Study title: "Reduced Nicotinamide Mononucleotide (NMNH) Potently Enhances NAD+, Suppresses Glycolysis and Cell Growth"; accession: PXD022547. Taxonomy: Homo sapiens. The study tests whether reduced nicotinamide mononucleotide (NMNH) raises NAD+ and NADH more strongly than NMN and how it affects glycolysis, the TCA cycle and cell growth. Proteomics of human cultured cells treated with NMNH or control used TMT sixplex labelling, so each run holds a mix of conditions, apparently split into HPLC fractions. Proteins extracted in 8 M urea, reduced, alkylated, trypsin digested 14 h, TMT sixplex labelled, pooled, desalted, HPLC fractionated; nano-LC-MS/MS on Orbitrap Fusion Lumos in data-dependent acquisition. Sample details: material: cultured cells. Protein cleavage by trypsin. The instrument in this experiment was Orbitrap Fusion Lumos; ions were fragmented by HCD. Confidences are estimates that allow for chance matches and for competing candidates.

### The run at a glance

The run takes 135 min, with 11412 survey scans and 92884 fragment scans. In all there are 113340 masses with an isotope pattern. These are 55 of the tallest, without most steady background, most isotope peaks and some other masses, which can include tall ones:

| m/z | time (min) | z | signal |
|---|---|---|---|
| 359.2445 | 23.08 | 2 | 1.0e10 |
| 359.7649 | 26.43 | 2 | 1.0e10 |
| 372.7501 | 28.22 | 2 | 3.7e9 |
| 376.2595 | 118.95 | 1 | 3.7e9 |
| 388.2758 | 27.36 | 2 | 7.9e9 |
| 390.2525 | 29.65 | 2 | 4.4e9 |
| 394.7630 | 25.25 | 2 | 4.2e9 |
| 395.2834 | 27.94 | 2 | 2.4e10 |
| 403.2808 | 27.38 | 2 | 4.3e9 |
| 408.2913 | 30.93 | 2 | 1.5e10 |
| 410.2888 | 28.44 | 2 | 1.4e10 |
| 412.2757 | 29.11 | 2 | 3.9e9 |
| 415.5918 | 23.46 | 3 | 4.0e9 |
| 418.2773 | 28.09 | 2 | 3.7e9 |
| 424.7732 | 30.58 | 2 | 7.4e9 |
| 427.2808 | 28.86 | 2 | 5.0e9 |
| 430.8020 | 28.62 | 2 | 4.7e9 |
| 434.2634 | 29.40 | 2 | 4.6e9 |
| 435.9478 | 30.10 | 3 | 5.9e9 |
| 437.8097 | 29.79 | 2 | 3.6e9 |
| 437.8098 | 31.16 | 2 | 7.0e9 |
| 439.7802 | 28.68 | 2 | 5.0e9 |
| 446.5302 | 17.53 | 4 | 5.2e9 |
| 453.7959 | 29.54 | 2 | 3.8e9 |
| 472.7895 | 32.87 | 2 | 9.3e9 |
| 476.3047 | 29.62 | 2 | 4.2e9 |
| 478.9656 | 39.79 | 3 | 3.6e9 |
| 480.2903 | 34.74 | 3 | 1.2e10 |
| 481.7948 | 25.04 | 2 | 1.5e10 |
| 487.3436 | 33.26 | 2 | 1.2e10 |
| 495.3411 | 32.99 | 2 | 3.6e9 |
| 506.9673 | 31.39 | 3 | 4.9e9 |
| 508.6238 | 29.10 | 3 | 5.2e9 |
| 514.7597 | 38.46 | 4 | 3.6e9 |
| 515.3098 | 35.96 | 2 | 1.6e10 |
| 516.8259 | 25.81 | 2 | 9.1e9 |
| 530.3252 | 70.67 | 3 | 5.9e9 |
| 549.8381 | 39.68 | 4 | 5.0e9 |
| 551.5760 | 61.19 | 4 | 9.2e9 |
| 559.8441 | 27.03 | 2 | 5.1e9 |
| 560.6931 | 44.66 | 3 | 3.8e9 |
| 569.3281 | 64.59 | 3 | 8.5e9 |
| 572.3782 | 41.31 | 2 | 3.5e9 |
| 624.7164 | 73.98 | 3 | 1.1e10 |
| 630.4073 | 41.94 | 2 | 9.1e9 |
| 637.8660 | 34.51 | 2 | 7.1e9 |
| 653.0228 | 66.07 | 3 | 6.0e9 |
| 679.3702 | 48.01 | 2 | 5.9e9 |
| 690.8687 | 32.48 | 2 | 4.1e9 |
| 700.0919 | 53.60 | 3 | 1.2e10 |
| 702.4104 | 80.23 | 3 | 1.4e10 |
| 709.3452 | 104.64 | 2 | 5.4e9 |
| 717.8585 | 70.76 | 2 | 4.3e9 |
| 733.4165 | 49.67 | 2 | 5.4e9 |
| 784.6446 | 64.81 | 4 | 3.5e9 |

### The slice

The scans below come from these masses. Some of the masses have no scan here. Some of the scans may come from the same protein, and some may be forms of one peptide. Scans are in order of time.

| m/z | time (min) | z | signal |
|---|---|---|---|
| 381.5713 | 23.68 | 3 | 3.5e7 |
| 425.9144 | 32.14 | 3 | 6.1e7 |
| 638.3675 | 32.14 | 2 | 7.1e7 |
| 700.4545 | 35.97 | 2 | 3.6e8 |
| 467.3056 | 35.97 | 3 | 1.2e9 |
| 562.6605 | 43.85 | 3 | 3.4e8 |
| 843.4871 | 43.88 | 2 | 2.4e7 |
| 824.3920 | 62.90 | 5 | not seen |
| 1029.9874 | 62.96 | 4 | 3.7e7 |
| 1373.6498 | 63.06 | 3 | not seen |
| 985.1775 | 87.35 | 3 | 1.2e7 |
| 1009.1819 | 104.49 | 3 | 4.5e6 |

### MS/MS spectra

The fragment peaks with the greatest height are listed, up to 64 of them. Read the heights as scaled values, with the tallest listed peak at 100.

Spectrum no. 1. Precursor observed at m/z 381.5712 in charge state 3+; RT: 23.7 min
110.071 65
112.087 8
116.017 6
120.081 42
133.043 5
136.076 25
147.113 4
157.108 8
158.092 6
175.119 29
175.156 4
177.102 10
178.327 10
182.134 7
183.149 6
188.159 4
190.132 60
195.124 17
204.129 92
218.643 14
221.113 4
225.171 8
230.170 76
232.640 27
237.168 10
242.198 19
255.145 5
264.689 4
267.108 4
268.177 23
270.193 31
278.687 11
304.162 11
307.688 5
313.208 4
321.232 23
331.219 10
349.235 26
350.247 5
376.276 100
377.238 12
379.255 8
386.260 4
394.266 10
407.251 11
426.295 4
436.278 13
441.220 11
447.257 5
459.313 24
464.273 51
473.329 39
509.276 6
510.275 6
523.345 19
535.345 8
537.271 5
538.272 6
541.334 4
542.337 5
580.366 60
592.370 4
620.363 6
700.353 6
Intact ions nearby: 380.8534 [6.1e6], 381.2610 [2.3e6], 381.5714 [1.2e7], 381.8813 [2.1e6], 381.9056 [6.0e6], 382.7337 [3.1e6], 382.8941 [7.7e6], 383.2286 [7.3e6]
Peak labels:
376.276 → y1 +K[TMT6plex]
523.345 → y2 +F
580.366 → y3 +G
270.193 → b2 +RI
407.251 → b3 +H
204.129 → b3 2+
464.273 → b4 +G
232.640 → b4 2+
620.363 → b6 +VG
195.124 → b3-H2O 2+
242.198 → a2
379.255 → a3
436.278 → a4
592.370 → a6
110.071 → imm H
112.087 → imm R-NH3
120.081 → imm F
230.170 → whole tag
Candidates, best first:
* RIHGVGFK[TMT6plex] | very high, 99%

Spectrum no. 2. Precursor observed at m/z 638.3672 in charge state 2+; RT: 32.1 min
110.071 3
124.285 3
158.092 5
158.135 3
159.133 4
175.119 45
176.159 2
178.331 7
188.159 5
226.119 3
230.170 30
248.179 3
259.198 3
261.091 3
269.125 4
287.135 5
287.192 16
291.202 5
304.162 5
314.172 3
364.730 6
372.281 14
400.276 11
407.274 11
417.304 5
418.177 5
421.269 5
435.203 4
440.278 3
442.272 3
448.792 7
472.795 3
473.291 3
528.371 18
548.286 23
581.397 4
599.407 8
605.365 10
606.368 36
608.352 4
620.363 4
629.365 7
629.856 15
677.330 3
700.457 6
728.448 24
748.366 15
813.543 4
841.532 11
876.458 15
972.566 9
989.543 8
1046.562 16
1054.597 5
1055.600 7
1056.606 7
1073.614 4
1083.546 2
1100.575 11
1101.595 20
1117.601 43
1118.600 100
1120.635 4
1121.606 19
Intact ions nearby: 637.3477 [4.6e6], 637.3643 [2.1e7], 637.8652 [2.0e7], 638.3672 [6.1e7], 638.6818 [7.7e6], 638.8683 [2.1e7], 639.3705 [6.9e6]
Peak labels:
175.119 → y1 +R
304.162 → y2 +E
435.203 → y3 +M
548.286 → y4 +L
677.330 → y5 +E
748.366 → y6 +A
528.371 → b3 +GLK[TMT6plex]
599.407 → b4 +A
728.448 → b5 +E
364.730 → b5 2+
841.532 → b6 +L
421.269 → b6 2+
972.566 → b7 +M
158.092 → y1-NH3
287.135 → y2-NH3
418.177 → y3-NH3
581.397 → b4-H2O
291.202 → b4-H2O 2+
700.457 → a5
813.543 → a6
629.365 → p-H2O 2+
629.856 → p-NH3 2+
314.172 → internal-AEL
230.170 → whole tag
Candidates, best first:
* GLK[TMT6plex]AELMER | very high, 99%

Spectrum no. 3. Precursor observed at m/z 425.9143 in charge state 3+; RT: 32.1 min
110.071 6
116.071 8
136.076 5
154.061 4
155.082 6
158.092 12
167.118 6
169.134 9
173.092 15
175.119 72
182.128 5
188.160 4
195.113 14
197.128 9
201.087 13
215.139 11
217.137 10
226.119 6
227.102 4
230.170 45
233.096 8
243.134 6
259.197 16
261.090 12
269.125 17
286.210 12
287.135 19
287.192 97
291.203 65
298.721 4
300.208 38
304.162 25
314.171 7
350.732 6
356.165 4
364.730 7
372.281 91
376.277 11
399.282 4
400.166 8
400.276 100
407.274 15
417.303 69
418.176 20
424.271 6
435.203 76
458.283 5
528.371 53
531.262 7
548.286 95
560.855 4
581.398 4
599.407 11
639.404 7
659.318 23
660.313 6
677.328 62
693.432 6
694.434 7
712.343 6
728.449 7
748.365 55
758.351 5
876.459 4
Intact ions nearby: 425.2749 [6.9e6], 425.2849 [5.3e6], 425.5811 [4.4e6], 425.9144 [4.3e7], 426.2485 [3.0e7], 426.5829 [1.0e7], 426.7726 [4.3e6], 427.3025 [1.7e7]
Same neutral mass as scan 2, in a different charge state and at about the same time. The peaks in common include scan 2's b5, b5 2+, y1, y2, y3, y4, y5 and y6.
Peak labels:
175.119 → y1 +R
304.162 → y2 +E
435.203 → y3 +M
548.286 → y4 +L
677.328 → y5 +E
748.365 → y6 +A
528.371 → b3 +GLK[TMT6plex]
599.407 → b4 +A
300.208 → b4 2+
728.449 → b5 +E
364.730 → b5 2+
158.092 → y1-NH3
287.135 → y2-NH3
418.176 → y3-NH3
531.262 → y4-NH3
659.318 → y5-H2O
581.398 → b4-H2O
291.203 → b4-H2O 2+
173.092 → internal-AE-CO
201.087 → internal-AE
215.139 → internal-EL-CO
233.096 → internal-ME-CO
243.134 → internal-EL
261.090 → internal-ME
314.171 → internal-AEL
230.170 → whole tag
Candidates, best first:
* GLK[TMT6plex]AELMER | very high, 99%

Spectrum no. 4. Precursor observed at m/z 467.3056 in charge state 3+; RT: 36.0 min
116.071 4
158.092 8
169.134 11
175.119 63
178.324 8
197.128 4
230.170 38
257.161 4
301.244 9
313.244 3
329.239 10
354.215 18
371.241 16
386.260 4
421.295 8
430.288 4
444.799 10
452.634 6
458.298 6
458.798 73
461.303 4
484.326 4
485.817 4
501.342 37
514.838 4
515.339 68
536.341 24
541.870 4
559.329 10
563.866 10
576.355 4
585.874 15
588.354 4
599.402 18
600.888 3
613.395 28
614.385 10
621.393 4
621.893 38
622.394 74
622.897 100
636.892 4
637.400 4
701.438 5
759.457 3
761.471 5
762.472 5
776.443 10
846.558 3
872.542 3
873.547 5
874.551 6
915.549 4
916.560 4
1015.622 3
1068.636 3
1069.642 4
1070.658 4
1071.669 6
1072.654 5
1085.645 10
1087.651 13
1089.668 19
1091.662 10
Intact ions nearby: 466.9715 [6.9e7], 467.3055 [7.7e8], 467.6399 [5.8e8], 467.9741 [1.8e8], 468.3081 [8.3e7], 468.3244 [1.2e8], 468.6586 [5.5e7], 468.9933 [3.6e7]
Peak labels:
175.119 → y1 +R
371.241 → y3 +PV
484.326 → y4 +I
421.295 → y5 2+ +K[TMT6plex]
485.817 → y6 2+ +E
1071.669 → y7 +T
536.341 → y7 2+
329.239 → b1 +[TMT6plex]-V
430.288 → b2 +T
559.329 → b3 +E
458.798 → b4 2+ +K[TMT6plex]
515.339 → b5 2+ +I
563.866 → b6 2+ +P
613.395 → b7 2+ +V
158.092 → y1-NH3
257.161 → y2-NH3
354.215 → y3-NH3
301.244 → a1
461.303 → p-H2O 3+
169.134 → internal-PV-CO
197.128 → internal-PV
588.354 → internal-TEK[TMT6plex]
701.438 → internal-TEK[TMT6plex]I
230.170 → whole tag
Candidates, best first:
* [TMT6plex]-VTEK[TMT6plex]IPVR | very high, 99%

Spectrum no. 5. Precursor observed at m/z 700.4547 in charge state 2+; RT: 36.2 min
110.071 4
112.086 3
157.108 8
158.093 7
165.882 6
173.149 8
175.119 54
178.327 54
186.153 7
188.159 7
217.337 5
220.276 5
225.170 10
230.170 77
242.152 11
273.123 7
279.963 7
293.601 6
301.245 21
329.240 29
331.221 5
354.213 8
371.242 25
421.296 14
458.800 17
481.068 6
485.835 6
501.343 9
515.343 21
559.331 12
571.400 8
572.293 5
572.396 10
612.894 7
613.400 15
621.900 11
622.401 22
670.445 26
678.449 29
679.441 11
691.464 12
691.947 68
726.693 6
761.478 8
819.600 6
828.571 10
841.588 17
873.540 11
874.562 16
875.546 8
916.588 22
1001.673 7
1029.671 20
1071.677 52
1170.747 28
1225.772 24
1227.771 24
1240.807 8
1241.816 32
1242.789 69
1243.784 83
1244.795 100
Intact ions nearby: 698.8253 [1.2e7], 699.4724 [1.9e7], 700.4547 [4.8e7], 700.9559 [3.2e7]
The same neutral mass as scan 4, at another charge and at about the same time. Recurring here: scan 4's b3, b4 2+, b5 2+, b7 2+, y1, y3, y5 2+ and y7.
Peak labels:
175.119 → y1 +R
371.242 → y3 +PV
841.588 → y5 +K[TMT6plex]I
421.296 → y5 2+
1071.677 → y7 +TE
329.240 → b1 +[TMT6plex]-V
559.331 → b3 +TE
916.588 → b4 +K[TMT6plex]
458.800 → b4 2+
1029.671 → b5 +I
515.343 → b5 2+
613.400 → b7 2+ +PV
157.108 → y1-H2O
158.093 → y1-NH3
354.213 → y3-NH3
301.245 → a1
691.464 → p-H2O 2+
691.947 → p-NH3 2+
112.086 → imm R-NH3
230.170 → whole tag
Candidates, best first:
* [TMT6plex]-VTEK[TMT6plex]IPVR | high, 95%

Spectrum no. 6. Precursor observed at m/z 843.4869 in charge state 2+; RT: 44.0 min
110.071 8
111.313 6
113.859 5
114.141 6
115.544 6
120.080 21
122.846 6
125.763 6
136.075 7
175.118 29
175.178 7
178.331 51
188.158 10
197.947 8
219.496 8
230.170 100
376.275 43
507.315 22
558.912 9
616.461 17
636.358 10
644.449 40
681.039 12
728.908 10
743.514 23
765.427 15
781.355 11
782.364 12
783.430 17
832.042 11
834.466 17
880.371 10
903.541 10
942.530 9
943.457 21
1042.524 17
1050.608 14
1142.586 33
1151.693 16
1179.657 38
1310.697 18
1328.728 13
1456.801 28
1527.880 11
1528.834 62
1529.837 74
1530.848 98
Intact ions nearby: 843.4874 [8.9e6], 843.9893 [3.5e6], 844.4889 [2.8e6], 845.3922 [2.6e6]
Peak labels:
376.275 → y1 +K[TMT6plex]
507.315 → y2 +M
636.358 → y3 +E
783.430 → y4 +F
943.457 → y5 +C[Carbamidomethyl]
1042.524 → y6 +V
644.449 → b2 +[TMT6plex]-GK[TMT6plex]
743.514 → b3 +V
903.541 → b4 +C[Carbamidomethyl]
1050.608 → b5 +F
1179.657 → b6 +E
1310.697 → b7 +M
120.080 → imm F
230.170 → whole tag
Candidates, best first:
* [TMT6plex]-GK[TMT6plex]VC[Carbamidomethyl]FEMK[TMT6plex] | very high, 99%

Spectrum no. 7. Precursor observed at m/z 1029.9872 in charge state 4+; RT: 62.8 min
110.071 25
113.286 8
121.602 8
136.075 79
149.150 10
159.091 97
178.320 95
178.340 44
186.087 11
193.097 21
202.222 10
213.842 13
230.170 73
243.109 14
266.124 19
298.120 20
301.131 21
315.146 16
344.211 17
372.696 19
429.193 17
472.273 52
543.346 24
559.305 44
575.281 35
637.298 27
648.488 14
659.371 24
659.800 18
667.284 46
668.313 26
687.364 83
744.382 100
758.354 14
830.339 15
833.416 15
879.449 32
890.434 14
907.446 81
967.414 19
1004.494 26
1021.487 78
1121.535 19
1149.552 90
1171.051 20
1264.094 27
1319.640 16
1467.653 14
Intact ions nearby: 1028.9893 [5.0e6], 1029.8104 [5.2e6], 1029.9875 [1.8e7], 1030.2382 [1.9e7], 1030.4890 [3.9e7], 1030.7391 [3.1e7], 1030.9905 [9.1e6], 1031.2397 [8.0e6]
Peak labels:
667.284 → y5
830.339 → y6 +Y
967.414 → y7 +H
1004.494 → y14 2+
1171.051 → y16 2+ +FW
344.211 → b1 +[TMT6plex]-N
472.273 → b2 +Q
559.305 → b3 +S
687.364 → b4 +Q
744.382 → b5 +G
907.446 → b6 +Y
1021.487 → b7 +N
1149.552 → b8 +Q
890.434 → b6-NH3
659.371 → a4
879.449 → a6
186.087 → internal-QG
243.109 → internal-NQ
266.124 → internal-QH
301.131 → internal-HY
315.146 → internal-QW
543.346 → internal-GQK[TMT6plex]
110.071 → imm H
136.075 → imm Y
159.091 → imm W
230.170 → whole tag
Candidates, best first:
* [TMT6plex]-NQSQGYNQWQQGQFWGQK[TMT6plex]PWSQHYHQGYY | high, 90%

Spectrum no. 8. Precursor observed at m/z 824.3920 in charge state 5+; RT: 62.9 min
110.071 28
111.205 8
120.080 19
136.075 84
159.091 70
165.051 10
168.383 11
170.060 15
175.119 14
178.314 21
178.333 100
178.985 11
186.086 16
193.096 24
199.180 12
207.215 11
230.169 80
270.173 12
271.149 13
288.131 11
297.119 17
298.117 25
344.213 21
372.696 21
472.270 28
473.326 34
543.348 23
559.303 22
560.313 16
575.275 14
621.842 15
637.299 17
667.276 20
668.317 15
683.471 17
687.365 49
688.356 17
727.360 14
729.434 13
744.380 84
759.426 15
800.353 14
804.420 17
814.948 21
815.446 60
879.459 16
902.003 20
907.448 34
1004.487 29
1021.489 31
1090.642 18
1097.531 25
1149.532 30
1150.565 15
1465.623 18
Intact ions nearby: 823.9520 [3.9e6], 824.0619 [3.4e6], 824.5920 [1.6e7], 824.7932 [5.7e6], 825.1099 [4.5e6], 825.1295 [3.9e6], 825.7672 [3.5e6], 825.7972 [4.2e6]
Peak labels:
667.276 → y5
1465.623 → y11
1004.487 → y14 2+ +GQK[TMT6plex]
1097.531 → y15 2+ +W
344.213 → b1 +[TMT6plex]-N
472.270 → b2 +Q
559.303 → b3 +S
687.365 → b4 +Q
744.380 → b5 +G
907.448 → b6 +Y
1021.489 → b7 +N
1149.532 → b8 +Q
727.360 → b5-NH3
186.086 → internal-QG
543.348 → internal-GQK[TMT6plex]
110.071 → imm H
120.080 → imm F
136.075 → imm Y
159.091 → imm W
230.169 → whole tag
Candidates, best first:
* [TMT6plex]-NQSQGYNQWQQGQFWGQK[TMT6plex]PWSQHYHQGYY isolated at M+1 | high, 90%

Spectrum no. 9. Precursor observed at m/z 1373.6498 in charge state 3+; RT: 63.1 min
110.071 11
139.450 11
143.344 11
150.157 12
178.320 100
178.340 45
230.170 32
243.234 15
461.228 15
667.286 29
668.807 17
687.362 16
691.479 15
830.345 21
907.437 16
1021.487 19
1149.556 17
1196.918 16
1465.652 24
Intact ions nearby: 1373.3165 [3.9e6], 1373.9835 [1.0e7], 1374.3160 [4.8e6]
Peak labels:
667.286 → y5
830.345 → y6 +Y
1465.652 → y11
687.362 → b4
907.437 → b6 +GY
1021.487 → b7 +N
1149.556 → b8 +Q
110.071 → imm H
230.170 → whole tag
Candidates, best first:
* [TMT6plex]-NQSQGYNQWQQGQFWGQK[TMT6plex]PWSQHYHQGYY isolated at M+2 | high, 90%

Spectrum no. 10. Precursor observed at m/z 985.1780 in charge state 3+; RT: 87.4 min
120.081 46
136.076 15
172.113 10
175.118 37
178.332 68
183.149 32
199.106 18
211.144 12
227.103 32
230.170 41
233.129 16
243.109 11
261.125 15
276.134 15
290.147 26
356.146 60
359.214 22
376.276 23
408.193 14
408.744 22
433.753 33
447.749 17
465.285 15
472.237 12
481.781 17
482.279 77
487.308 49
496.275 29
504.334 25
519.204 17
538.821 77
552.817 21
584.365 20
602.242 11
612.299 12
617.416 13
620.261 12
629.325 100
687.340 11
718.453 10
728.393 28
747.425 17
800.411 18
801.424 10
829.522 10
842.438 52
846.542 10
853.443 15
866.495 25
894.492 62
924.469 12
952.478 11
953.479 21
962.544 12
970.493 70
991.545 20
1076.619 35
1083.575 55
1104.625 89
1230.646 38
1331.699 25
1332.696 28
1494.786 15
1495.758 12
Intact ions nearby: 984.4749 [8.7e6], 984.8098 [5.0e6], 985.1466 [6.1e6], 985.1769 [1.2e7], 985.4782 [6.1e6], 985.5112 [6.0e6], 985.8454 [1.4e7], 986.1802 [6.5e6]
Peak labels:
175.118 → y1 +R
290.147 → y2 +D
629.325 → y5 +PLE
728.393 → y6 +V
842.438 → y7 +N
970.493 → y8 +Q
1083.575 → y9 +I
1230.646 → y10 +F
1331.699 → y11 +T
487.308 → b2 +EK[TMT6plex]
584.365 → b3 +P
747.425 → b4 +Y
894.492 → b5 +F
447.749 → b5 2+
991.545 → b6 +P
496.275 → b6 2+
1104.625 → b7 +I
552.817 → b7 2+
1332.696 → b20 2+
612.299 → y5-NH3
952.478 → y8-H2O
953.479 → y8-NH3
853.443 → b12-H2O 2+
866.495 → a5
183.149 → internal-PI-CO
199.106 → internal-PE-CO
211.144 → internal-PI
227.103 → internal-PE
233.129 → internal-PY-CO
243.109 → internal-QN
261.125 → internal-PY
356.146 → internal-PEE
408.193 → internal-PYF
620.261 → internal-PEEYT
120.081 → imm F
136.076 → imm Y
230.170 → whole tag
Candidates, best first:
* EK[TMT6plex]PYFPIPEEYTFIQNVPLEDR | high, 95%

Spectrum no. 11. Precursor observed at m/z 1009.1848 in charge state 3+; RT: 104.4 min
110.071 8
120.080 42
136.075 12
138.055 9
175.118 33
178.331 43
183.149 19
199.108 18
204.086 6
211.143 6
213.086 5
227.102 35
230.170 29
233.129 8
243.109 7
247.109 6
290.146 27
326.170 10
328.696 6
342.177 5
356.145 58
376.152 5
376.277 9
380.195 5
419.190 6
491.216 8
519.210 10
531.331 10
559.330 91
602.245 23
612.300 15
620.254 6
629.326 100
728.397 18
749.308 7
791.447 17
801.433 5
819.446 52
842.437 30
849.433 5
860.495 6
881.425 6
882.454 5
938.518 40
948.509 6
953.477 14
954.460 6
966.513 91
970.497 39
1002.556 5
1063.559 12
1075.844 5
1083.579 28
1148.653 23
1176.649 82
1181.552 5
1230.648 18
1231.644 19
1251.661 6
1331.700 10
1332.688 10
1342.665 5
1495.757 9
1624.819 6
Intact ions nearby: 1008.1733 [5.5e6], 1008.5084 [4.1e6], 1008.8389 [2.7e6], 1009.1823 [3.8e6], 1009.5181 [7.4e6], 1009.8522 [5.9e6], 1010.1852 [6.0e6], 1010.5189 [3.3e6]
Against scan 10, the neutral mass is about 72.02 Da heavier. The peaks in common include that scan's y2, y5, y6, y7, y8, y9, y10 and y11. Moved by the same mass: that scan's b2 to 559.330, b4 to 819.446, b5 to 966.513, b6 to 1063.559, b7 to 1176.649.
Peak labels:
175.118 → y1 +R
290.146 → y2 +D
419.190 → y3 +E
629.326 → y5 +PL
728.397 → y6 +V
842.437 → y7 +N
970.497 → y8 +Q
1083.579 → y9 +I
1230.648 → y10 +F
1331.700 → y11 +T
559.330 → b2 +[TMT6plex]-EK[Lactyl]
328.696 → b3 2+ +P
819.446 → b4 +Y
966.513 → b5 +F
1063.559 → b6 +P
1176.649 → b7 +I
612.300 → y5-NH3
953.477 → y8-NH3
801.433 → b4-H2O
948.509 → b5-H2O
531.331 → a2
791.447 → a4
938.518 → a5
1148.653 → a7
183.149 → internal-PI-CO
199.108 → internal-PE-CO
211.143 → internal-PI
227.102 → internal-PE
243.109 → internal-QN
342.177 → internal-QNV
356.145 → internal-PEE
519.210 → internal-PEEY
620.254 → internal-PEEYT
120.080 → imm F
136.075 → imm Y
230.170 → whole tag
1231.644 → y10 M+1
Candidates, best first:
* [TMT6plex]-EK[Lactyl]PYFPIPEEYTFIQNVPLEDR | moderate, 75%

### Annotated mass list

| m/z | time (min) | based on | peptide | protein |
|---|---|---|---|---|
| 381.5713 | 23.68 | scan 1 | RIHGVGFK[TMT6plex] | RPL31 |
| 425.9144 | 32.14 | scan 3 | GLK[TMT6plex]AELMER | HNRNPU |
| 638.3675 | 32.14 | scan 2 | GLK[TMT6plex]AELMER | HNRNPU |
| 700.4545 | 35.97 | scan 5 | [TMT6plex]-VTEK[TMT6plex]IPVR | HNRNPU |
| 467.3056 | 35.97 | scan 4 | [TMT6plex]-VTEK[TMT6plex]IPVR | HNRNPU |
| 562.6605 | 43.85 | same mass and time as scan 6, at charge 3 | [TMT6plex]-GK[TMT6plex]VC[Carbamidomethyl]FEMK[TMT6plex] | HNRNPU |
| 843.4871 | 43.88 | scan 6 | [TMT6plex]-GK[TMT6plex]VC[Carbamidomethyl]FEMK[TMT6plex] | HNRNPU |
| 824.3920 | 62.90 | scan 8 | [TMT6plex]-NQSQGYNQWQQGQFWGQK[TMT6plex]PWSQHYHQGYY isolated at M+1 | HNRNPU |
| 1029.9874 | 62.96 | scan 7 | [TMT6plex]-NQSQGYNQWQQGQFWGQK[TMT6plex]PWSQHYHQGYY | HNRNPU |
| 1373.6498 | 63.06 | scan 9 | [TMT6plex]-NQSQGYNQWQQGQFWGQK[TMT6plex]PWSQHYHQGYY isolated at M+2 | HNRNPU |
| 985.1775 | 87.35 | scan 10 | EK[TMT6plex]PYFPIPEEYTFIQNVPLEDR | HNRNPU |
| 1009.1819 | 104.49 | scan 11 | [TMT6plex]-EK[Lactyl]PYFPIPEEYTFIQNVPLEDR (uncertain) | HNRNPU, if the peptide is right |

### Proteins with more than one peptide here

- Scans 2, 3, 4, 5, 6, 7, 8, 9 and 10: 5 peptides of Heterogeneous nuclear ribonucleoprotein U (HNRNPU, Q00839). These scans cover residues 29-37, 332-347, 463-484 and 797-825 of its 825 residues. Scan 11 may belong here too.